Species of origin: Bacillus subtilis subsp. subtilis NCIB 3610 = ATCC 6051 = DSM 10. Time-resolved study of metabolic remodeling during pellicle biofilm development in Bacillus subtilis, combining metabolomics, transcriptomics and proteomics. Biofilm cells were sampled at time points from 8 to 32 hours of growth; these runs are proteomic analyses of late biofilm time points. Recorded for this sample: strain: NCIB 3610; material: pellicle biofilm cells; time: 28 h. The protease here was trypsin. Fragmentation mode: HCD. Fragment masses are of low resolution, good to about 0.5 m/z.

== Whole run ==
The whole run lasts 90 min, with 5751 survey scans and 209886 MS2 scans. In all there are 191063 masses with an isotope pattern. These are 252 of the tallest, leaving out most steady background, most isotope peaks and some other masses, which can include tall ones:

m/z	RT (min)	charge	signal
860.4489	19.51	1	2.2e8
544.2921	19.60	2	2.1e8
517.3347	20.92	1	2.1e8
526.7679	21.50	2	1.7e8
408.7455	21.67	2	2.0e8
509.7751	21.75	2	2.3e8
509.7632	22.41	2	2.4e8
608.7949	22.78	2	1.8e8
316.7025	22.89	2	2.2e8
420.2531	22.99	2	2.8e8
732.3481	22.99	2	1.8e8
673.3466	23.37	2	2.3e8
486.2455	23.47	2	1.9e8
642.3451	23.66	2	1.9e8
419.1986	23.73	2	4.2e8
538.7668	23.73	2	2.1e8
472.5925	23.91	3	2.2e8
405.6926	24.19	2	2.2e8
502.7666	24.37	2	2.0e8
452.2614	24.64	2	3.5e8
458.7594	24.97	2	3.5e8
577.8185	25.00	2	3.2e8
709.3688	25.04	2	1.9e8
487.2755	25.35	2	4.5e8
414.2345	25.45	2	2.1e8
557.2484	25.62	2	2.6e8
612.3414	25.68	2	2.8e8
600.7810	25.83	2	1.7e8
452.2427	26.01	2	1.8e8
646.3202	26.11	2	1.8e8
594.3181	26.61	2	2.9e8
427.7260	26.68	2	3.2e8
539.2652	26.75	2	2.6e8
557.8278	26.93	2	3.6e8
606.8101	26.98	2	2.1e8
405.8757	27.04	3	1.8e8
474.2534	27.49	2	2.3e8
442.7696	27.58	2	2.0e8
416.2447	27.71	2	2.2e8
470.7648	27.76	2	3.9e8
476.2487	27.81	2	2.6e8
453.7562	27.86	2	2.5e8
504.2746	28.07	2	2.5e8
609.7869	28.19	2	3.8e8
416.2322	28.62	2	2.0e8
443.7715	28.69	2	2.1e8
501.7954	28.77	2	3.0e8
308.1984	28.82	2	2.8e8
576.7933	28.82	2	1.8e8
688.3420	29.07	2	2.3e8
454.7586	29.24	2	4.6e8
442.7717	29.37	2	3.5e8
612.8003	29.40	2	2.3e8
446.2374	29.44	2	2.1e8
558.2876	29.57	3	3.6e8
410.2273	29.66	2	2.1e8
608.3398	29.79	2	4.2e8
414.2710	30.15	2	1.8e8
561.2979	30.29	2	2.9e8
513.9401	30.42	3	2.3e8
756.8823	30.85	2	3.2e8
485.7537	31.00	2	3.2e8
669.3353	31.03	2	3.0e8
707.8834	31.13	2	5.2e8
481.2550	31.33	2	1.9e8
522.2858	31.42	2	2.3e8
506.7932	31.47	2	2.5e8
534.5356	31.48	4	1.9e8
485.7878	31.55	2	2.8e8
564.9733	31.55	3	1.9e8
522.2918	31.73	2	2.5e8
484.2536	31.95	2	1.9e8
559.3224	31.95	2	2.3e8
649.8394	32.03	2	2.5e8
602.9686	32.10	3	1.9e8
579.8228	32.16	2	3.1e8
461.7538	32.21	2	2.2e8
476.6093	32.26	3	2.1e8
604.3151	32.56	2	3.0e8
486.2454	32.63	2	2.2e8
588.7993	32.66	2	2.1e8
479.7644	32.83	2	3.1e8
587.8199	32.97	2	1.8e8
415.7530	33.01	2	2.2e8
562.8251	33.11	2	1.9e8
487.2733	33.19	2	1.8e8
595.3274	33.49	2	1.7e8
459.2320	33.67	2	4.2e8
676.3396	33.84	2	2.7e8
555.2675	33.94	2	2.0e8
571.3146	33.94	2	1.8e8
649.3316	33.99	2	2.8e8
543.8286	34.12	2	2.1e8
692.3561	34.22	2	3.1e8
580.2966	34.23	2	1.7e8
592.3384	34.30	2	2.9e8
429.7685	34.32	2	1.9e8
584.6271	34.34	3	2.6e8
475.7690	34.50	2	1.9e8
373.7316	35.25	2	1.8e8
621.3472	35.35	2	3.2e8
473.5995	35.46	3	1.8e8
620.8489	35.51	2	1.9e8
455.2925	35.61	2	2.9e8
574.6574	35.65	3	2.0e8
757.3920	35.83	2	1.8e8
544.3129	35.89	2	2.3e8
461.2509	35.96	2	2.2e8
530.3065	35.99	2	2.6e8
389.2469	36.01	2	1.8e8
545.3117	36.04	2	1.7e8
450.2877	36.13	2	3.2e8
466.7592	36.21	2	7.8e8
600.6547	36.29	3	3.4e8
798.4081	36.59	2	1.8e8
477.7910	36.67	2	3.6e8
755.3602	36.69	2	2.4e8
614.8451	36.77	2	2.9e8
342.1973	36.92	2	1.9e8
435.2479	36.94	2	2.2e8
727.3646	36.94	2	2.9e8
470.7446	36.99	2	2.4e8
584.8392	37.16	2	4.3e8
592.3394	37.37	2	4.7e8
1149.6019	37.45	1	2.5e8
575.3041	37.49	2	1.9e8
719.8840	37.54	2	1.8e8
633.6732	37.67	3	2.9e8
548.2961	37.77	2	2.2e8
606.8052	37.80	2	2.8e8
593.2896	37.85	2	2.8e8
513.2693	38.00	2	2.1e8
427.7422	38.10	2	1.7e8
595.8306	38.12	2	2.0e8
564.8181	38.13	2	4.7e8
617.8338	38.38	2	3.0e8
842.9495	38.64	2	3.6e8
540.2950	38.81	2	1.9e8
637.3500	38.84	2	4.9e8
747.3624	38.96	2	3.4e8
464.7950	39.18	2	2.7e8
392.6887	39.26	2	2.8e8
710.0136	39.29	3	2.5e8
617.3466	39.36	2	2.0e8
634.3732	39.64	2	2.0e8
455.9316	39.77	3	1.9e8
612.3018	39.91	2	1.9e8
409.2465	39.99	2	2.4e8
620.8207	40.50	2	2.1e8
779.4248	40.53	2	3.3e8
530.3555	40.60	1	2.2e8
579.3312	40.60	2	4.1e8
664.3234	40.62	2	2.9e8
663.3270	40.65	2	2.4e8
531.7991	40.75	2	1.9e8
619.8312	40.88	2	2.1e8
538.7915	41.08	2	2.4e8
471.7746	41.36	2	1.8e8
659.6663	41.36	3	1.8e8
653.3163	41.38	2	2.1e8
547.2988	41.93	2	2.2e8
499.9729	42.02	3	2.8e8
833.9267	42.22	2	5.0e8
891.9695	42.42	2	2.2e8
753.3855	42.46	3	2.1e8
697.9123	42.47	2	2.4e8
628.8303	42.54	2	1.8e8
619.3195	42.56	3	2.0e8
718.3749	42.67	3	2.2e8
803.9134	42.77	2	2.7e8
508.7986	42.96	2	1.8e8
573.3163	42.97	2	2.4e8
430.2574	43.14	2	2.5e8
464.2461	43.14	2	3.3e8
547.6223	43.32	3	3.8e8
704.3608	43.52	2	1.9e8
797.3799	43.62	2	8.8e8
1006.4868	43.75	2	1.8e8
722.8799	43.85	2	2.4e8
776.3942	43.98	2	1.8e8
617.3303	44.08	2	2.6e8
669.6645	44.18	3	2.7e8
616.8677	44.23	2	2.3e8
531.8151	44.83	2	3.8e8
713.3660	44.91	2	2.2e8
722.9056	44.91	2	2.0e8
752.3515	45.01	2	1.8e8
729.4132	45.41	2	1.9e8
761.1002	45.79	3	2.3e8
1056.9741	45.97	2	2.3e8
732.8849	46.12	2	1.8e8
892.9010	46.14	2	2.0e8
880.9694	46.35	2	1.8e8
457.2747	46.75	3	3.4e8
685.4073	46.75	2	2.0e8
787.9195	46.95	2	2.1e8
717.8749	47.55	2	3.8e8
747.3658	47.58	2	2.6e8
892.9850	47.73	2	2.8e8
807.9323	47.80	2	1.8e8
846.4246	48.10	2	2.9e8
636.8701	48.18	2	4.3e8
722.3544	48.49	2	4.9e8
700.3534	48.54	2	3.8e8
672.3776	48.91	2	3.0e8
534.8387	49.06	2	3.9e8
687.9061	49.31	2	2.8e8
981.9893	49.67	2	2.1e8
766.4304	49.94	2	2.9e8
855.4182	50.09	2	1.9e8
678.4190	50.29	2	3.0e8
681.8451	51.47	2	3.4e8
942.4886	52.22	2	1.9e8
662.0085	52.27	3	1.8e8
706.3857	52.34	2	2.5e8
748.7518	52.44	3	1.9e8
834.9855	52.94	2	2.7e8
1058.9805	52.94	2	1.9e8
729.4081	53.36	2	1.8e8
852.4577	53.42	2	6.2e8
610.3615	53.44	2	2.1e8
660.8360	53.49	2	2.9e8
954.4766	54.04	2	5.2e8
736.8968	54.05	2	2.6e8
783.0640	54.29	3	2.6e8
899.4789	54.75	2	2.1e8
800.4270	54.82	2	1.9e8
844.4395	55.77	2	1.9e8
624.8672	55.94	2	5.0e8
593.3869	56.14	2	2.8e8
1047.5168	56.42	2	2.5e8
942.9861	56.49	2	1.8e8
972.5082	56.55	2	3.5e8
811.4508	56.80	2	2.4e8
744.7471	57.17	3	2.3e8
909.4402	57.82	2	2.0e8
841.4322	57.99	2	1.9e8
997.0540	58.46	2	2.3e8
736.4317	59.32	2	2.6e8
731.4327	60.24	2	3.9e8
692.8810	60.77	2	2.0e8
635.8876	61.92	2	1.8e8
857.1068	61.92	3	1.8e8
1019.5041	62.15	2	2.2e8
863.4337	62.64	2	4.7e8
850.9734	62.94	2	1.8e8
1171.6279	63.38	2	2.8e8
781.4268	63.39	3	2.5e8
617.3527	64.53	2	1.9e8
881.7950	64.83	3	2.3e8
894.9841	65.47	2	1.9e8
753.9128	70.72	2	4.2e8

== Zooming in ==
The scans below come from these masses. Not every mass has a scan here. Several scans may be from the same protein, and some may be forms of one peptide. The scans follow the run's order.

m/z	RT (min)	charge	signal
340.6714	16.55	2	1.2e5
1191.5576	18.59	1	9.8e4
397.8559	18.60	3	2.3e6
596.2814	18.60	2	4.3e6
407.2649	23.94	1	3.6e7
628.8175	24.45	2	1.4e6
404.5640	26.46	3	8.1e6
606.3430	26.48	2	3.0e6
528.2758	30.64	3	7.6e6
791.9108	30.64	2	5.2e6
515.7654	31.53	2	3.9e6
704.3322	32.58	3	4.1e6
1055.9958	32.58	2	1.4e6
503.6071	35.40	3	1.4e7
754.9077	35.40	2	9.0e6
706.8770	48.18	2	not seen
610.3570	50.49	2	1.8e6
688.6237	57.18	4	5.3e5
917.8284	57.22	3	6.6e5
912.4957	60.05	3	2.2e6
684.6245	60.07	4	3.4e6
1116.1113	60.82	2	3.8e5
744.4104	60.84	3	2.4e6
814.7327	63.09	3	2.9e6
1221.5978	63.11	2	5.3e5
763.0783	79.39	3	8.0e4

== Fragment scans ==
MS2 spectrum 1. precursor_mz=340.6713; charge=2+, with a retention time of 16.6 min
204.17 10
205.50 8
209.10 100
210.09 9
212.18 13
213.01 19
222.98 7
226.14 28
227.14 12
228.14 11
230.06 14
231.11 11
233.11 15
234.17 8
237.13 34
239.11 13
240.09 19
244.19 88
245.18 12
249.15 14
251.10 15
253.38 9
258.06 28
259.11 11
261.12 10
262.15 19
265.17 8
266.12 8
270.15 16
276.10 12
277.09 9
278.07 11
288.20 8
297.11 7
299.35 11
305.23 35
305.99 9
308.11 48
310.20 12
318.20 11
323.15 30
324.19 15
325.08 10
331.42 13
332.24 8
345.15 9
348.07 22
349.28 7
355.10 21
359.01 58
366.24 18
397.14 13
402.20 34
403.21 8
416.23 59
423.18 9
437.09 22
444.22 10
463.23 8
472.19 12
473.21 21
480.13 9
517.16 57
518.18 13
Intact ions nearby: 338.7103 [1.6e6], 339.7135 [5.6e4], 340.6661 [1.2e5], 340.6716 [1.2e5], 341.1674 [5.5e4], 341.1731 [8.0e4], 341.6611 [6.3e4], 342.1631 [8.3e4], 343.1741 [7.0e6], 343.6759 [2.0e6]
Candidate peptides: not identified

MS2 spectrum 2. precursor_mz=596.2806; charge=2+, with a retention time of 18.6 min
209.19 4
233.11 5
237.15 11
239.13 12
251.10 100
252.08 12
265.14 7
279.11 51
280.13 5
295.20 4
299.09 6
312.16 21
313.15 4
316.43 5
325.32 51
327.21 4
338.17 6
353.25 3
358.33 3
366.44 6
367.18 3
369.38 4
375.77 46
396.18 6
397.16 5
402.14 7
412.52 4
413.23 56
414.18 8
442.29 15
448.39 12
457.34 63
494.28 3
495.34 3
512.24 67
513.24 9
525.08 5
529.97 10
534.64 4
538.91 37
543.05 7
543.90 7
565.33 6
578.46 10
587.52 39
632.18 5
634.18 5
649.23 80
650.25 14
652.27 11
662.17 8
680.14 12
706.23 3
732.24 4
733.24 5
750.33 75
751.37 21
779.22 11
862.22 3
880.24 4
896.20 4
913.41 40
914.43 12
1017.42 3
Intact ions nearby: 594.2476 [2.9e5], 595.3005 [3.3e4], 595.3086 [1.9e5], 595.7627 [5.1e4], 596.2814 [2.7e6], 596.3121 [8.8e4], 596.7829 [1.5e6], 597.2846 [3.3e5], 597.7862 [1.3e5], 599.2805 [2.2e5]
Candidate peptides:
  DYYTHVTHR (0.99)
Protein: Nucleotide-binding protein YvcJ (yvcJ, O06973)
Marked peaks: 251.10 a2, 279.11 b2, 295.20 y2-NH3, 312.16 y2, 325.32 y5^2, 375.77 y6^2, 396.18 y3-NH3, 413.23 y3, 442.29 b3, 448.39 y7-H2O^2, 457.34 y7^2, 494.28 y4-H2O, 512.24 y4, 513.24 y4+i, 525.08 b4-H2O, 529.97 y8-H2O^2, 538.91 y8^2, 543.05 b4, 587.52 p-H2O^2, 632.18 y5-NH3, 649.23 y5, 650.25 y5+i, 652.27 a5, 662.17 b5-H2O, 680.14 b5, 733.24 y6-NH3, 750.33 y6, 751.37 y6+i, 779.22 b6, 862.22 b7-H2O, 880.24 b7, 913.41 y7, 914.43 y7+i, 1017.42 b8

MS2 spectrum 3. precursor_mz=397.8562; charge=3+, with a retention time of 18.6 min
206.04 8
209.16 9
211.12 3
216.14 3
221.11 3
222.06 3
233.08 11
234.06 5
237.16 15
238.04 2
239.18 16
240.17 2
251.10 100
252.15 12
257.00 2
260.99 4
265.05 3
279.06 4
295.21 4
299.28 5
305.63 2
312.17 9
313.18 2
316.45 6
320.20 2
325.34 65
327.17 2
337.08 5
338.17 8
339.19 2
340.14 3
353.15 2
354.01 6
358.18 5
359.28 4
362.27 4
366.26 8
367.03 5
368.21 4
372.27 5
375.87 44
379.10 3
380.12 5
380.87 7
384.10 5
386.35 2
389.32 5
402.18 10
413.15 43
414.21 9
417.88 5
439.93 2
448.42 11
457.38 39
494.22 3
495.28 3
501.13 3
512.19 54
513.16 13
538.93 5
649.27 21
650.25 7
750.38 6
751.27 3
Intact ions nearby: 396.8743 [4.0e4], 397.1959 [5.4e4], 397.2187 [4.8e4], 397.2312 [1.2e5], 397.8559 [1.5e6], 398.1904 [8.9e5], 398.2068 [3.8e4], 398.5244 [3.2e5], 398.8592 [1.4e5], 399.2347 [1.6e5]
Same neutral mass as scan 2, in a different charge state and at about the same time. The peaks in common include that scan's y2, y3, y4, y5, y5^2, y6, y6^2 and y7^2.
Candidate peptides:
  DYYTHVTHR (0.99)
Protein: Nucleotide-binding protein YvcJ (yvcJ, O06973)
Marked peaks: 251.10 a2 or y6^3, 260.99 b2-H2O, 279.06 b2, 312.17 y2, 325.34 y5^2, 375.87 y6^2, 413.15 y3, 414.21 y3+i, 457.38 y7^2, 512.19 y4, 513.16 y4+i, 649.27 y5, 650.25 y5+i, 750.38 y6, 751.27 y6+i

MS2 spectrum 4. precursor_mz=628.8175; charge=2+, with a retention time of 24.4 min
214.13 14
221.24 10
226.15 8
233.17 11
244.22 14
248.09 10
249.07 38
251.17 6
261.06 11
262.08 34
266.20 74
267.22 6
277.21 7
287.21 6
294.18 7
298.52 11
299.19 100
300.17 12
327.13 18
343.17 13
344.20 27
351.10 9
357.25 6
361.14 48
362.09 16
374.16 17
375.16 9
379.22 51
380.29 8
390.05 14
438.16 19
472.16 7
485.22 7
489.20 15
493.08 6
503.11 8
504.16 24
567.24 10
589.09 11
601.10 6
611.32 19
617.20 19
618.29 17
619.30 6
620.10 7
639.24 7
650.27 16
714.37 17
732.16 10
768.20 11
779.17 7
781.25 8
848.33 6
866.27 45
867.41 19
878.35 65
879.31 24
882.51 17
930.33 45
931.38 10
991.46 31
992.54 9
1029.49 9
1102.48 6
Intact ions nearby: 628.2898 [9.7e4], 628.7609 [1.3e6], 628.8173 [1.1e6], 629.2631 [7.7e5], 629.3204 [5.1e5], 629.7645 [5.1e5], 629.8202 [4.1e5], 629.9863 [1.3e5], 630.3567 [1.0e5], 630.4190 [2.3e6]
Candidate peptides:
  HQIPYENIDK (0.99)
Protein: Uncharacterized protein YyaB (yyaB, P37523)
Marked peaks: 248.09 b2-H2O, 249.07 b2-NH3, 262.08 y2, 266.20 b2, 351.10 a3, 357.25 y3-H2O, 361.14 b3-H2O, 375.16 y3, 379.22 b3, 380.29 b3+i, 472.16 y4-NH3, 489.20 y4, 611.32 a5, 618.29 y5, 619.30 y5+i, 639.24 b5, 768.20 b6, 781.25 y6, 878.35 y7, 879.31 y7+i, 882.51 b7, 991.46 y8, 992.54 y8+i, 1102.48 y9-NH3

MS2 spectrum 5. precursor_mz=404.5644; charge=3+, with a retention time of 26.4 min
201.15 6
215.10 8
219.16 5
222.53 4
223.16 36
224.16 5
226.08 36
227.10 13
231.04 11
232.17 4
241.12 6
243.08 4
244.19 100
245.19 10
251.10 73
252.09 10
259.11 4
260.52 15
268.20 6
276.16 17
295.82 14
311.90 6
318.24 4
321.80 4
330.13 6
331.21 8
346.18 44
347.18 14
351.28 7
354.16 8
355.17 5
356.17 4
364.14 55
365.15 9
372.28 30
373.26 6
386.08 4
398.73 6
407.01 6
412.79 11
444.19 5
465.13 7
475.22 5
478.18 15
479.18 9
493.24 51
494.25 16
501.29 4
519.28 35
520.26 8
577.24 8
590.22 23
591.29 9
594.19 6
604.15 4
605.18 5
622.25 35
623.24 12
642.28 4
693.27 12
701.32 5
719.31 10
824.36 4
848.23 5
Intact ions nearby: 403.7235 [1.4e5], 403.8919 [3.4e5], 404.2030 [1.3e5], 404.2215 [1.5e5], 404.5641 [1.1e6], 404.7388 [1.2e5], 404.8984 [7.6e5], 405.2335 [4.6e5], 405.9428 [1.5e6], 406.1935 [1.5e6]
Candidate peptides:
  HLIEEAFKPK (0.99)
Protein: DegV domain-containing protein YitS (yitS, P70945)
Marked peaks: 223.16 a2, 226.08 y2-H2O, 244.19 y2, 251.10 b2, 295.82 y5^2, 346.18 b3-H2O, 354.16 y3-H2O, 364.14 b3, 365.15 b3+i, 372.28 y3, 373.26 y3+i, 475.22 b4-H2O, 493.24 b4, 494.25 b4+i, 501.29 y4-H2O, 519.28 y4, 520.26 y4+i, 590.22 y5, 591.29 y5+i, 622.25 b5, 623.24 b5+i, 693.27 b6, 701.32 y6-H2O, 719.31 y6

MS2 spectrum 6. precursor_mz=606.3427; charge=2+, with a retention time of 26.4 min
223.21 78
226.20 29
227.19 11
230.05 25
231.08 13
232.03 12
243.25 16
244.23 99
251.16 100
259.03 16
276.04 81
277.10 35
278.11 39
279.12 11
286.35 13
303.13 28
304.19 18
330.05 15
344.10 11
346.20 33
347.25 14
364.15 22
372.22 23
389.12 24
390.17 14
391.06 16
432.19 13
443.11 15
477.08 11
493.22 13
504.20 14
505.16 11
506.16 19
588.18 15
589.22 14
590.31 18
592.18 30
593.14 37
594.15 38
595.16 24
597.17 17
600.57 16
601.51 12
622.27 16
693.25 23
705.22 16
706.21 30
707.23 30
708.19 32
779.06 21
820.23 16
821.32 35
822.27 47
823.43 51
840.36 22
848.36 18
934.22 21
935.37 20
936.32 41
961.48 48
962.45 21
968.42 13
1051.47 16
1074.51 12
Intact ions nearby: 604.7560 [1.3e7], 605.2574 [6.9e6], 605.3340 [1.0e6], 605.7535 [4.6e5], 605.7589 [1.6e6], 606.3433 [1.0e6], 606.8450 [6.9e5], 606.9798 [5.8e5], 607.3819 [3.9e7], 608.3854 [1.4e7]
Same neutral mass as scan 5, in a different charge state and at about the same time. Shared peaks include that scan's b2, b3, b4, b5, b6, y2, y3 and y5.
Candidate peptides:
  HLIEEAFKPK (0.99)
Protein: DegV domain-containing protein YitS (yitS, P70945)
Marked peaks: 223.21 a2, 226.20 y2-H2O, 244.23 y2, 251.16 b2, 346.20 b3-H2O, 364.15 b3, 372.22 y3, 493.22 b4, 590.31 y5, 597.17 p-H2O^2, 622.27 b5, 693.25 b6, 840.36 b7, 848.36 y7, 961.48 y8, 962.45 y8+i, 968.42 b8, 1074.51 y9

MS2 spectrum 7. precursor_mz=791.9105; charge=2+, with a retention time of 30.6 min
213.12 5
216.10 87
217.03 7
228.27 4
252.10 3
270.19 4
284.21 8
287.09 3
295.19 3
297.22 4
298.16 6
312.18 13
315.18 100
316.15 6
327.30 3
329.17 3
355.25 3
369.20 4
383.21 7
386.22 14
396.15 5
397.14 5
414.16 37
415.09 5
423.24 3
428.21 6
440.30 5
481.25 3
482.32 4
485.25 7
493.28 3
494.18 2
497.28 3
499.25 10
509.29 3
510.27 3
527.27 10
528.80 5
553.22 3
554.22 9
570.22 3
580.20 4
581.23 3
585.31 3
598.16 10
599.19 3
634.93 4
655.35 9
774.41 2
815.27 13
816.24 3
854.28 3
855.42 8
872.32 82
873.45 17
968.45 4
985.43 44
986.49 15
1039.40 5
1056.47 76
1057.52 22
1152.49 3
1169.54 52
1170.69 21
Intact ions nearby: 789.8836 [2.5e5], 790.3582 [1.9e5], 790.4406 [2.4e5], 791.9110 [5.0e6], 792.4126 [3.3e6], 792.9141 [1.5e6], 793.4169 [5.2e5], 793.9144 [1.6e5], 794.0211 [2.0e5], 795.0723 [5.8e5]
Candidate peptides:
  SQVVIAIGC[+57.0215]TGGQHR (0.99)
Protein: Nucleotide-binding protein YvcJ (yvcJ, O06973)
Marked peaks: 216.10 b2, 287.09 a3, 295.19 y2-NH3, 297.22 b3-H2O, 298.16 b3-NH3, 312.18 y2, 315.18 b3, 386.22 a4, 396.15 b4-H2O, 397.14 b4-NH3, 414.16 b4, 415.09 b4+i, 423.24 y3-NH3, 440.30 y3, 493.28 y9^2, 497.28 y4, 499.25 a5, 509.29 b5-H2O, 527.27 b5, 528.80 y10^2, 554.22 y5, 585.31 y11^2, 598.16 b6, 599.19 b6+i, 634.93 y12^2, 655.35 y6, 815.27 y7, 816.24 y7+i, 854.28 y8-H2O, 872.32 y8, 873.45 y8+i, 968.45 y9-NH3, 985.43 y9, 986.49 y9+i, 1039.40 y10-NH3, 1056.47 y10, 1057.52 y10+i, 1152.49 y11-NH3, 1169.54 y11, 1170.69 y11+i

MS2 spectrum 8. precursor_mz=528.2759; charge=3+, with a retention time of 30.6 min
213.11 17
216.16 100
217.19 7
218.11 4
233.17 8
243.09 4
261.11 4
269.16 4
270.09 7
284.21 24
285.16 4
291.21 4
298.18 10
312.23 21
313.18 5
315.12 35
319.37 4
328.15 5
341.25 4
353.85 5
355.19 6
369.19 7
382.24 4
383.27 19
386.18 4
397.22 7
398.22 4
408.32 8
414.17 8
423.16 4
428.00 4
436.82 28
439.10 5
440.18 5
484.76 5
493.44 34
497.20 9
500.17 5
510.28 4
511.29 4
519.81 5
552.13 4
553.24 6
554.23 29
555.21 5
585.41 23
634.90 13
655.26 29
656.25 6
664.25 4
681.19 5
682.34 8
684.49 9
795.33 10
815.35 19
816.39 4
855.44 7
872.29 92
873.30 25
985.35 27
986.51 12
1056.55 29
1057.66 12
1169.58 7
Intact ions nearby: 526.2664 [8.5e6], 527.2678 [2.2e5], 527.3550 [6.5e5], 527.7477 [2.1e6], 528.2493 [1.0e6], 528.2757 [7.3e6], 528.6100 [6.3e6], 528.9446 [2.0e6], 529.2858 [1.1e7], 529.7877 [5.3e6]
Same neutral mass as scan 7, in a different charge state and at about the same time. The peaks in common include that scan's y7, y8, y9, y9^2, y10, y11, y11^2 and y12^2.
Candidate peptides:
  SQVVIAIGC[+57.0215]TGGQHR (0.99)
Protein: Nucleotide-binding protein YvcJ (yvcJ, O06973)
Marked peaks: 216.16 b2, 298.18 b3-NH3, 312.23 y2, 315.12 b3, 328.15 y6^2, 386.18 a4, 397.22 b4-NH3, 408.32 y7^2, 414.17 b4, 423.16 y3-NH3, 436.82 y8^2, 493.44 y9^2, 497.20 y4, 510.28 b5-NH3, 554.23 y5, 555.21 y5+i, 585.41 y11^2, 634.90 y12^2, 655.26 y6, 656.25 y6+i, 684.49 y13^2, 815.35 y7, 816.39 y7+i, 872.29 y8, 873.30 y8+i, 985.35 y9, 986.51 y9+i, 1056.55 y10, 1057.66 y10+i, 1169.58 y11

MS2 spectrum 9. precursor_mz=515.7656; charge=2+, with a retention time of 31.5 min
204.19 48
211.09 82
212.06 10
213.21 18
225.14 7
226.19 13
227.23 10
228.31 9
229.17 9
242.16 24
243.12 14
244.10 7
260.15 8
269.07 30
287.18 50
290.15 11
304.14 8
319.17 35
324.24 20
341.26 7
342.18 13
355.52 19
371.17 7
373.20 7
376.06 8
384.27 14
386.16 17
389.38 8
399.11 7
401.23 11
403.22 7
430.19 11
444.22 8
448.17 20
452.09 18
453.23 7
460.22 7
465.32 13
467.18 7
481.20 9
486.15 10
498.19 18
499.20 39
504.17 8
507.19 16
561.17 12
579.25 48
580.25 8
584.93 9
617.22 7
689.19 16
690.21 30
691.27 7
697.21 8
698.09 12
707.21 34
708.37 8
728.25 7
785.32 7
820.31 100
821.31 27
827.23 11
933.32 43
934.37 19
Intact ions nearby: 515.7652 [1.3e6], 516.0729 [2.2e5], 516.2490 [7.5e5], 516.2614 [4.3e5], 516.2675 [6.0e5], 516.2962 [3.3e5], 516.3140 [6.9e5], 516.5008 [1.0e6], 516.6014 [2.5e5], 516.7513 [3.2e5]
Candidate peptides:
  PLLQMEDGK (0.99)
Protein: DegV domain-containing protein YitS (yitS, P70945)
Marked peaks: 204.19 y2, 211.09 b2, 290.15 y5^2, 319.17 y3, 324.24 b3, 430.19 y4-H2O, 448.17 y4, 452.09 b4, 453.23 b4+i, 467.18 y8^2, 561.17 y5-H2O, 579.25 y5, 580.25 y5+i, 690.21 y6-NH3, 691.27 y6-NH3+i, 707.21 y6, 708.37 y6+i, 820.31 y7, 821.31 y7+i, 827.23 b7, 933.32 y8, 934.37 y8+i

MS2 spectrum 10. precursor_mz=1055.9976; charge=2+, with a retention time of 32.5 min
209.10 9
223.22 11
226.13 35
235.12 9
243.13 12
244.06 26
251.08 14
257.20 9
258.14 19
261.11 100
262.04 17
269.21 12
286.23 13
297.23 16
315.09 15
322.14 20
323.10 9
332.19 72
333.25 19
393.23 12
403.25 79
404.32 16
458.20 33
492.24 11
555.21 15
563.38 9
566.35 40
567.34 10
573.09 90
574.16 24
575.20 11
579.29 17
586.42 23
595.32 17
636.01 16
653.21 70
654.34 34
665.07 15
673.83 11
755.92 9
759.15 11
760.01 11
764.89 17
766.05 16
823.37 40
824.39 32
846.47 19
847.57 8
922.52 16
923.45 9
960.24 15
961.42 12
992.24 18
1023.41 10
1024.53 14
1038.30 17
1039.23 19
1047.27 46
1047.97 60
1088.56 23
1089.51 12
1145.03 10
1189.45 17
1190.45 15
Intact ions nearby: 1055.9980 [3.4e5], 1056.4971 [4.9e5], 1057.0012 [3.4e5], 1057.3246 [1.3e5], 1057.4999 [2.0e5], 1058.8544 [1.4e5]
Candidate peptides:
  ERGDDWSNQTVGISYAANK (0.99)
Protein: DegV domain-containing protein YitS (yitS, P70945)
Marked peaks: 243.13 y2-H2O, 244.06 y2-NH3, 258.14 a2, 261.11 y2, 269.21 b2-NH3, 286.23 b2, 315.09 a3 or y3-NH3, 332.19 y3, 403.25 y4, 404.32 y4+i, 458.20 b4, 555.21 b5-H2O, 566.35 y5, 567.34 y5+i, 573.09 b5, 574.16 b5+i, 653.21 y6, 654.34 y6+i, 759.15 b6, 823.37 y8, 846.47 b7, 847.57 b7+i, 922.52 y9, 923.45 y9+i, 960.24 b8, 961.42 b8+i, 1023.41 y10, 1047.27 p-H2O^2, 1047.97 p-NH3^2, 1088.56 b9, 1089.51 b9+i, 1189.45 b10, 1190.45 b10+i

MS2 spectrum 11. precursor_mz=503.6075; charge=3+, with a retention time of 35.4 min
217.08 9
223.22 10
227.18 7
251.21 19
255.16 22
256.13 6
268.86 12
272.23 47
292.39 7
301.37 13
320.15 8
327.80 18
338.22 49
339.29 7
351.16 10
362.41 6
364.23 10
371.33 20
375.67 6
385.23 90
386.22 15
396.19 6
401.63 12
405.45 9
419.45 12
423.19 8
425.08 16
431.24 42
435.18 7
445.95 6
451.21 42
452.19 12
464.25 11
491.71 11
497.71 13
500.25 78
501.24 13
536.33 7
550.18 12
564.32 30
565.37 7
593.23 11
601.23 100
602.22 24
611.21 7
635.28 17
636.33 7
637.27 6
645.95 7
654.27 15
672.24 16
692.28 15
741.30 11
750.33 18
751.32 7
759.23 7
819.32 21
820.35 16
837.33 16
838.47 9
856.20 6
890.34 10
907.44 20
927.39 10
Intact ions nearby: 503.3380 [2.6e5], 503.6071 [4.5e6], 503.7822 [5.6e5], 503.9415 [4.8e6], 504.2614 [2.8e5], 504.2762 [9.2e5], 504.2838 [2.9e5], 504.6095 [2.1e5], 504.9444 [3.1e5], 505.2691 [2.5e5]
Candidate peptides:
  TVHLIADSATDLPR (0.99)
Protein: DegV domain-containing protein YitS (yitS, P70945)
Marked peaks: 255.16 y2-NH3, 272.23 y2, 301.37 y5^2, 320.15 b3-H2O, 338.22 b3, 375.67 b7^2, 385.23 y3, 386.22 y3+i, 419.45 b8^2, 423.19 a4, 451.21 b4, 452.19 b4+i, 497.71 p-H2O^3, 500.25 y4, 501.24 y4+i, 536.33 a5, 564.32 b5, 565.37 b5+i, 601.23 y5, 602.22 y5+i, 635.28 b6, 636.33 b6+i, 645.95 y12-H2O^2, 654.27 y6-H2O, 672.24 y6, 750.33 b7, 751.32 b7+i, 759.23 y7, 837.33 b8, 838.47 b8+i

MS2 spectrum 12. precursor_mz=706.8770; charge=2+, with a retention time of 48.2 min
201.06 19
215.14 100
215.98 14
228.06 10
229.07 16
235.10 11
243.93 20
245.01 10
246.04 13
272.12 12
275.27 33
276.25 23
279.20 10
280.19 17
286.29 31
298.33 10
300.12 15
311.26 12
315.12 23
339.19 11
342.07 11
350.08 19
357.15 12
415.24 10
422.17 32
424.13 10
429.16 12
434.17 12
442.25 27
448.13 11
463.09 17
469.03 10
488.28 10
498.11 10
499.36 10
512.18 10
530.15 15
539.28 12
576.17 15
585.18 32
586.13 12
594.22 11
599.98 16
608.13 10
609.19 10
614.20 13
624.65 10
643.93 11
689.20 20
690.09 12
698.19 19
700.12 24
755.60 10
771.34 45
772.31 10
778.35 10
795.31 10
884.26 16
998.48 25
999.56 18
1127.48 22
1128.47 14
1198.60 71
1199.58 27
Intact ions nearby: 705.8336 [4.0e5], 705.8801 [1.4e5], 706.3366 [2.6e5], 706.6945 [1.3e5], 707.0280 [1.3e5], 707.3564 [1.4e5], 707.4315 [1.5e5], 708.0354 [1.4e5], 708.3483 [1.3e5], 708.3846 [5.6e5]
Candidate peptides:
  TLAENLADYFKK (0.99)
Protein: Nucleotide-binding protein YvcJ (yvcJ, O06973)
Marked peaks: 215.14 b2, 275.27 y2, 286.29 b3, 415.24 b4, 422.17 y3, 512.18 b5-NH3, 585.18 y4, 586.13 y4+i, 599.98 y10^2, 700.12 y5, 771.34 y6, 772.31 y6+i, 884.26 y7, 998.48 y8, 999.56 y8+i, 1127.48 y9, 1128.47 y9+i, 1198.60 y10, 1199.58 y10+i

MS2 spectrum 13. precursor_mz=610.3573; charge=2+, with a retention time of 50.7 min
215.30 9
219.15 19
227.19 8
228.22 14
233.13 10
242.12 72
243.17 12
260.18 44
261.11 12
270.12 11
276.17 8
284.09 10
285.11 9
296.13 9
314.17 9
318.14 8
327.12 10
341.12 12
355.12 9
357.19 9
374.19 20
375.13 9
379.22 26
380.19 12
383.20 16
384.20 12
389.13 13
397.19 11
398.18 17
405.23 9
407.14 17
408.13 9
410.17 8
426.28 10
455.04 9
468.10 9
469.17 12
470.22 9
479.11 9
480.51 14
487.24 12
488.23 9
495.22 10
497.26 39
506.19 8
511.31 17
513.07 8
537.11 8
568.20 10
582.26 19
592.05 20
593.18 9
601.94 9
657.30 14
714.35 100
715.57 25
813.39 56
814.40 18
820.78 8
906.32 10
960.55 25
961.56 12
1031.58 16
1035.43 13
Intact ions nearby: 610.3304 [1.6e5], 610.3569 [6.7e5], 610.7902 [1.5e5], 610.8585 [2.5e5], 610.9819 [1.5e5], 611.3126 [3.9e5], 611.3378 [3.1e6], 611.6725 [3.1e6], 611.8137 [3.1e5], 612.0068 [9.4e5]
Candidate peptides:
  TSAFVGGLLNIK (0.99)
Protein: DegV domain-containing protein YitS (yitS, P70945)
Marked peaks: 242.12 y2-H2O or b3-H2O, 260.18 y2, 357.19 y3-NH3, 374.19 y3, 379.22 a4, 389.13 b4-H2O, 407.14 b4, 487.24 y4, 506.19 b5, 657.30 y6, 714.35 y7, 813.39 y8, 814.40 y8+i, 960.55 y9, 961.56 y9+i, 1031.58 y10

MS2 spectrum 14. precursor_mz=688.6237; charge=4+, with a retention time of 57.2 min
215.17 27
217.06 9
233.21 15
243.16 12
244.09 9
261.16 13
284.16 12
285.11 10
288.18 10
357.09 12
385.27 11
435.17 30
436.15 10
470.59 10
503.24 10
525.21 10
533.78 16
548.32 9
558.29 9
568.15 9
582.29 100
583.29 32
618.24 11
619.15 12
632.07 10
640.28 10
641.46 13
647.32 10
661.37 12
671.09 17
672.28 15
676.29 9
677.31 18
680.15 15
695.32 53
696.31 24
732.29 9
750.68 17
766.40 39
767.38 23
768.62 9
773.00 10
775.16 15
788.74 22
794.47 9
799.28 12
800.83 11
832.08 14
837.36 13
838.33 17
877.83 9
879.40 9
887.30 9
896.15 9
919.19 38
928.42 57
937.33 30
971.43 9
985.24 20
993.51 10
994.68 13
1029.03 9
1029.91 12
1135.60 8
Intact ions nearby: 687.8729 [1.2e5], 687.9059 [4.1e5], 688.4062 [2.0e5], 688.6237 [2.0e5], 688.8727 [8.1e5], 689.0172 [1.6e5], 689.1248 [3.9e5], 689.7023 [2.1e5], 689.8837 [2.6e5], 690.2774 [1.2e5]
Candidate peptides:
  EIIM[+15.9949]HPISSAIGSHAGPGTLAIFFLR (0.99)
Protein: DegV domain-containing protein YitS (yitS, P70945)
Marked peaks: 288.18 y2, 435.17 y3, 436.15 y3+i, 503.24 b4, 548.32 b10^2, 582.29 y4, 583.29 y4+i, 640.28 b5, 677.31 y5-H2O or b13^2, 695.32 y5, 696.31 y5+i, 766.40 y6, 767.38 y6+i, 879.40 y7, 937.33 b8 or b19^2, 993.51 b20^2, 1029.03 b21^2

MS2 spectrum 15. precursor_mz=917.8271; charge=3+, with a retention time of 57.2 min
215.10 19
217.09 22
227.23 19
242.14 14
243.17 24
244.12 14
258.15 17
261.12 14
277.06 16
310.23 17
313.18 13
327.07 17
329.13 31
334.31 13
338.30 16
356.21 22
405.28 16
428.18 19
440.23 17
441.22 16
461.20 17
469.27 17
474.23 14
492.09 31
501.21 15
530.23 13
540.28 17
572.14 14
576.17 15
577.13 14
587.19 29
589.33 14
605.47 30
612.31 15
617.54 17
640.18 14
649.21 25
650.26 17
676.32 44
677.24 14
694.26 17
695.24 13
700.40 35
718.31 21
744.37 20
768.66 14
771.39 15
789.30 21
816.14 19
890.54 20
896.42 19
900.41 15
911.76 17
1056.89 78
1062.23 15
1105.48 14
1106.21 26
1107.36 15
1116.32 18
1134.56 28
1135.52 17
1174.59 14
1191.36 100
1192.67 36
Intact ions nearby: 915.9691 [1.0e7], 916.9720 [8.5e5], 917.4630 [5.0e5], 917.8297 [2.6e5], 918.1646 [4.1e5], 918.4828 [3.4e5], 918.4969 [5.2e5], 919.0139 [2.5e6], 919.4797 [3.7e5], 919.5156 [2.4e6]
Candidate peptides:
  EIIM[+15.9949]HPISSAIGSHAGPGTLAIFFLR (0.90)
Protein: DegV domain-containing protein YitS (yitS, P70945)
Marked peaks: 215.10 a2, 243.17 b2, 356.21 b3, 440.23 y7^2, 469.27 b8^2, 640.18 b5, 700.40 y13^2, 1056.89 y21^2, 1134.56 y10, 1135.52 y10+i, 1174.59 y11-NH3, 1191.36 y11

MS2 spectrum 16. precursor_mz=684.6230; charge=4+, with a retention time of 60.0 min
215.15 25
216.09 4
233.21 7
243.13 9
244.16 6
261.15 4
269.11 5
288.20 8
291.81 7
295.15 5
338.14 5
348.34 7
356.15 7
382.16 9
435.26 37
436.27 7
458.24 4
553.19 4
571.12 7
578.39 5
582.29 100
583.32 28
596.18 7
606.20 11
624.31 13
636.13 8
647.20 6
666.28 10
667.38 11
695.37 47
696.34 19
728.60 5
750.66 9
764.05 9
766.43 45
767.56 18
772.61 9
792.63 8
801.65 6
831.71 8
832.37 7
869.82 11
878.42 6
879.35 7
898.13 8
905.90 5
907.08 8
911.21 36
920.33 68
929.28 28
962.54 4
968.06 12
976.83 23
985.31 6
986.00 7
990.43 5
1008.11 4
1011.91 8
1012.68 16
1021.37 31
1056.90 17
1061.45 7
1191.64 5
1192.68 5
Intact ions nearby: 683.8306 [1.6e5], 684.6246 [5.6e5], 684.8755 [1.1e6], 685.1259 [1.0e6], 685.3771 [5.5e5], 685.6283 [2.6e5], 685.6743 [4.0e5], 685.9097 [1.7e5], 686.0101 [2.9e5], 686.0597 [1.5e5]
Compared with scan 15, this peptide measures about 16.00 Da lighter. The peaks in common include that scan's b2, b3, y11 and y21^2. Shifted by that mass: that scan's b5 to 624.31.
Candidate peptides:
  EIIMHPISSAIGSHAGPGTLAIFFLR (0.99)
Protein: DegV domain-containing protein YitS (yitS, P70945)
Marked peaks: 215.15 a2, 243.13 b2, 288.20 y2, 291.81 y4^2, 338.14 b3-H2O, 348.34 y5^2, 356.15 b3, 435.26 y3, 436.27 y3+i, 582.29 y4, 583.32 y4+i, 624.31 b5, 695.37 y5, 696.34 y5+i, 750.66 y22^3, 764.05 b15-H2O^2 or y15-NH3^2, 766.43 y6, 767.56 y6+i, 772.61 y15^2, 792.63 b16-H2O^2, 878.42 b18^2, 929.28 b19^2, 962.54 y8-H2O, 990.43 b9-H2O, 1008.11 y20^2, 1011.91 b21-H2O^2, 1021.37 b21^2, 1056.90 y21^2, 1061.45 b10-H2O, 1191.64 y11, 1192.68 b11

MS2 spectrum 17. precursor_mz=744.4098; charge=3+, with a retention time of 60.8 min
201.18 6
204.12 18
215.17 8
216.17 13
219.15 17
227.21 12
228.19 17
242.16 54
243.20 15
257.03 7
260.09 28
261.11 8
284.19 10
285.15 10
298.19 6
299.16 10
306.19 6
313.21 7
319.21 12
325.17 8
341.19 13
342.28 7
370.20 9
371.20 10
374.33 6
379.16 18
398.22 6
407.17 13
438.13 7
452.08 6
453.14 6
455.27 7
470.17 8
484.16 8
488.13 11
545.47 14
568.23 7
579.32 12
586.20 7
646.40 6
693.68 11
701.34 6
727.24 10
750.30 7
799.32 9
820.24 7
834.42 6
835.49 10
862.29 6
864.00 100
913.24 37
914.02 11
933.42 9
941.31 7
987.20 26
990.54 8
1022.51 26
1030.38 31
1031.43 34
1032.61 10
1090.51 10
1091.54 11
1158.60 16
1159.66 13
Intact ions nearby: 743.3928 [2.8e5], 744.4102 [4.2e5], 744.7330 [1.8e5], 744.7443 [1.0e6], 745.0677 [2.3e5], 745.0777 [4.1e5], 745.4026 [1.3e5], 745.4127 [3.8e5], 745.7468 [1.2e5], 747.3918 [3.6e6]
Against scan 9, the neutral mass is about 1200.69 Da heavier. Recurring here: scan 9's y2, y3, y5, y7 and y8.
Candidate peptides:
  TSAFVGGLLNIKPLLQMEDGK (0.99)
Protein: DegV domain-containing protein YitS (yitS, P70945)
Marked peaks: 204.12 y2, 242.16 b3-H2O, 260.09 b3, 319.21 y3, 379.16 a4, 407.17 b4, 579.32 y5, 693.68 y12^2, 820.24 y7, 913.24 y17^2, 933.42 y8, 1022.51 y19^2, 1030.38 y9, 1158.60 y10, 1159.66 y10+i

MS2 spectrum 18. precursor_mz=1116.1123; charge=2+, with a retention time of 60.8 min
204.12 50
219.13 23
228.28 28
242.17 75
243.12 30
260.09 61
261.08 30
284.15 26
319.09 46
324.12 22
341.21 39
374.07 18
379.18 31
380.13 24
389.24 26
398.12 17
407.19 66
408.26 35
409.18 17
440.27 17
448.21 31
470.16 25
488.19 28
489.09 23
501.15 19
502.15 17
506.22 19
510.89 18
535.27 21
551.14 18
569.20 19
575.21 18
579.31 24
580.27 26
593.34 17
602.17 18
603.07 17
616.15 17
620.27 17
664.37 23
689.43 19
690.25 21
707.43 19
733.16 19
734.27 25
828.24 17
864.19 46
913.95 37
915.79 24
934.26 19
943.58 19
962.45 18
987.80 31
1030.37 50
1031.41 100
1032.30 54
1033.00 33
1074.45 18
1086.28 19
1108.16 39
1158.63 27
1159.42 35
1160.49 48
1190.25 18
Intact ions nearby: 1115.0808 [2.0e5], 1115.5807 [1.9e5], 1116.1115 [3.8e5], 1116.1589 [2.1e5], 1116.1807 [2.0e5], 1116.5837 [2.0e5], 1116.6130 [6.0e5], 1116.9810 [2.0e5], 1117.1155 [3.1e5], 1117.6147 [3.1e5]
Same neutral mass as scan 17, at another charge and at about the same time. Recurring here: scan 17's b3, b4, y2, y3, y5, y9 and y10.
Candidate peptides:
  TSAFVGGLLNIKPLLQMEDGK (0.99)
Protein: DegV domain-containing protein YitS (yitS, P70945)
Marked peaks: 204.12 y2, 242.17 b3-H2O, 260.09 b3, 319.09 y3, 379.18 a4, 389.24 b4-H2O, 407.19 b4, 448.21 y4, 488.19 b5-H2O, 506.22 b5, 535.27 a6, 579.31 y5, 620.27 b7, 690.25 y6-NH3, 707.43 y6, 1030.37 y9, 1158.63 y10

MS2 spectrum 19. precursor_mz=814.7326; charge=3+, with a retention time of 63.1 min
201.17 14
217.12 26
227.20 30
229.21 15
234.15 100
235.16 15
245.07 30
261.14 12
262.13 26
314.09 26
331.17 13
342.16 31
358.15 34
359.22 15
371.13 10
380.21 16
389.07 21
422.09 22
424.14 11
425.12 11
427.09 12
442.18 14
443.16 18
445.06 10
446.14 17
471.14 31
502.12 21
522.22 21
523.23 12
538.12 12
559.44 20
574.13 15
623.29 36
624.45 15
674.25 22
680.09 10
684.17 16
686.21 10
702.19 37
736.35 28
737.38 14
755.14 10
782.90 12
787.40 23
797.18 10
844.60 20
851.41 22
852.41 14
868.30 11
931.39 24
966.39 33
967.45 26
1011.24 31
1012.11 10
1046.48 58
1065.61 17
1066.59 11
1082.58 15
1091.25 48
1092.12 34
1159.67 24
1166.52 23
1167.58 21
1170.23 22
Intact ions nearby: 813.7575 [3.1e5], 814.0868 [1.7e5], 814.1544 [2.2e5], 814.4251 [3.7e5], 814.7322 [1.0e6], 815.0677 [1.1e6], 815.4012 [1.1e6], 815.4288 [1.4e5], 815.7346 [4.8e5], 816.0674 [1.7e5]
Candidate peptides:
  NFC[+57.0215]SQLEHIFTVDDLTYLAR (0.99)
Protein: DegV domain-containing protein YitS (yitS, P70945)
Marked peaks: 234.15 a2, 245.07 b2-NH3, 262.13 b2, 342.16 y3-NH3, 359.22 y3, 422.09 b3, 522.22 y4, 623.29 y5, 624.45 y5+i, 736.35 y6, 737.38 y6+i, 782.90 y13^2, 787.40 b13-H2O^2, 851.41 y7, 852.41 y7+i, 966.39 y8, 1011.24 y17^2, 1065.61 y9, 1066.59 y9+i, 1091.25 y18^2, 1166.52 y10, 1167.58 y10+i

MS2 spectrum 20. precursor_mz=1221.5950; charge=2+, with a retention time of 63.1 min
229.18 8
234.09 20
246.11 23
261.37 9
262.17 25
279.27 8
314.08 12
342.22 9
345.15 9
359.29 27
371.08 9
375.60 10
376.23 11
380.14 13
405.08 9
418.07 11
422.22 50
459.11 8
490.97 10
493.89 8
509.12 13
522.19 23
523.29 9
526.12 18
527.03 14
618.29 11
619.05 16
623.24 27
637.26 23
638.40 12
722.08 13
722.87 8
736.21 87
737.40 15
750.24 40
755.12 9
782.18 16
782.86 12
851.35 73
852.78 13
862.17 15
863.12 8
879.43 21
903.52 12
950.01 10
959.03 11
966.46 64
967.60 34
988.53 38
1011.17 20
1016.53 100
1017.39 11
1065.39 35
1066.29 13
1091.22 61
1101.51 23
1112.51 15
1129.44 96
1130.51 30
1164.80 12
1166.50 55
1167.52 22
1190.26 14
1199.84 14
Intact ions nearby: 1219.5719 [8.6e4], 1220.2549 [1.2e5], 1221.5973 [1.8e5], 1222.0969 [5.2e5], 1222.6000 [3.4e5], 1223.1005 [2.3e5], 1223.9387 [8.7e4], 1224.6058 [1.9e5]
Same neutral mass as scan 19, in a different charge state and at about the same time. Shared peaks include scan 19's y5, y6, y7, y8, y9, y10, y17^2 and y18^2.
Candidate peptides:
  NFC[+57.0215]SQLEHIFTVDDLTYLAR (0.99)
Protein: DegV domain-containing protein YitS (yitS, P70945)
Marked peaks: 234.09 a2, 246.11 y2, 262.17 b2, 342.22 y3-NH3, 359.29 y3, 405.08 b3-NH3, 422.22 b3, 490.97 b4-H2O, 509.12 b4, 522.19 y4, 523.29 y4+i, 619.05 b5-H2O, 623.24 y5, 637.26 b5, 638.40 b5+i, 736.21 y6, 737.40 y6+i, 750.24 b6, 851.35 y7, 862.17 b7-NH3, 863.12 b7-NH3+i, 879.43 b7, 903.52 y15^2, 966.46 y8, 967.60 y8+i, 1011.17 y17^2, 1016.53 b8, 1017.39 b8+i, 1065.39 y9, 1066.29 y9+i, 1091.22 y18^2, 1101.51 a9, 1112.51 b9-NH3, 1129.44 b9, 1130.51 b9+i, 1164.80 y19^2, 1166.50 y10, 1167.52 y10+i

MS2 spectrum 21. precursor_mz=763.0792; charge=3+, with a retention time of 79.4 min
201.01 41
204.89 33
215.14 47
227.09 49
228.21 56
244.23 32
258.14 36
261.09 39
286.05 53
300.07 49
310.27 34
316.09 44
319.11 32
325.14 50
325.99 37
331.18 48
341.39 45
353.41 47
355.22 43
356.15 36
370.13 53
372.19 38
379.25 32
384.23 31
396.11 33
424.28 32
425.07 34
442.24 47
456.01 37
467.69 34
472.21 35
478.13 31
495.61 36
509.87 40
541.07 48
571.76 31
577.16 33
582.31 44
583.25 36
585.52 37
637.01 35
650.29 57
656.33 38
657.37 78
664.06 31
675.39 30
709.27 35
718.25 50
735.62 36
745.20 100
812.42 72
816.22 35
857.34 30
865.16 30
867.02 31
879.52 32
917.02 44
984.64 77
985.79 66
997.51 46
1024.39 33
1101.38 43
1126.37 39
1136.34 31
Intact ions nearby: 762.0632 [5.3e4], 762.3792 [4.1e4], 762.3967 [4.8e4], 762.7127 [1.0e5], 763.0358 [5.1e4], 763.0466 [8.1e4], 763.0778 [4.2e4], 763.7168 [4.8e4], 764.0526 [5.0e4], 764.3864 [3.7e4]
Candidate peptides: unidentified

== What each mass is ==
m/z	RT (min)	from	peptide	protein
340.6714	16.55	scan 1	unassigned	-
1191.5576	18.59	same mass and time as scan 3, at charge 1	DYYTHVTHR	yvcJ
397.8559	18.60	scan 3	DYYTHVTHR	yvcJ
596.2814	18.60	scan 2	DYYTHVTHR	yvcJ
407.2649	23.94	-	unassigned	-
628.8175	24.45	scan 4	HQIPYENIDK	yyaB
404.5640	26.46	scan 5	HLIEEAFKPK	yitS
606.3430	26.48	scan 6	HLIEEAFKPK	yitS
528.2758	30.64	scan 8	SQVVIAIGC[+57.0215]TGGQHR	yvcJ
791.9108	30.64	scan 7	SQVVIAIGC[+57.0215]TGGQHR	yvcJ
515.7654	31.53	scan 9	PLLQMEDGK	yitS
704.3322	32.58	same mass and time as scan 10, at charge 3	ERGDDWSNQTVGISYAANK	yitS
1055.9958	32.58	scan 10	ERGDDWSNQTVGISYAANK	yitS
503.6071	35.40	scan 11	TVHLIADSATDLPR	yitS
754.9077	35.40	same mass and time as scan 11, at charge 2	TVHLIADSATDLPR	yitS
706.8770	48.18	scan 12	TLAENLADYFKK	yvcJ
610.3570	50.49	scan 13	TSAFVGGLLNIK	yitS
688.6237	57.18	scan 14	EIIM[+15.9949]HPISSAIGSHAGPGTLAIFFLR	yitS
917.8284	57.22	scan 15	EIIM[+15.9949]HPISSAIGSHAGPGTLAIFFLR	yitS
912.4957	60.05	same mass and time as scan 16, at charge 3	EIIMHPISSAIGSHAGPGTLAIFFLR	yitS
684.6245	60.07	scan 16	EIIMHPISSAIGSHAGPGTLAIFFLR	yitS
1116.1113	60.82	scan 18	TSAFVGGLLNIKPLLQMEDGK	yitS
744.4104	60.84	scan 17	TSAFVGGLLNIKPLLQMEDGK	yitS
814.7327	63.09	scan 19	NFC[+57.0215]SQLEHIFTVDDLTYLAR	yitS
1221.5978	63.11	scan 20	NFC[+57.0215]SQLEHIFTVDDLTYLAR	yitS
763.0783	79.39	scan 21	unassigned	-

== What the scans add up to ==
- Scans 2, 3, 7, 8 and 12: 3 peptides of Nucleotide-binding protein YvcJ (yvcJ, O06973). These scans cover residues 250-264 and 267-287 of its 295 residues.
- Scans 5, 6, 9, 10, 11, 13, 14, 15, 16, 17, 18, 19 and 20: 8 peptides of DegV domain-containing protein YitS (yitS, P70945). These scans cover residues 2-15, 152-171, 178-198, 221-239 and 247-282 of its 283 residues.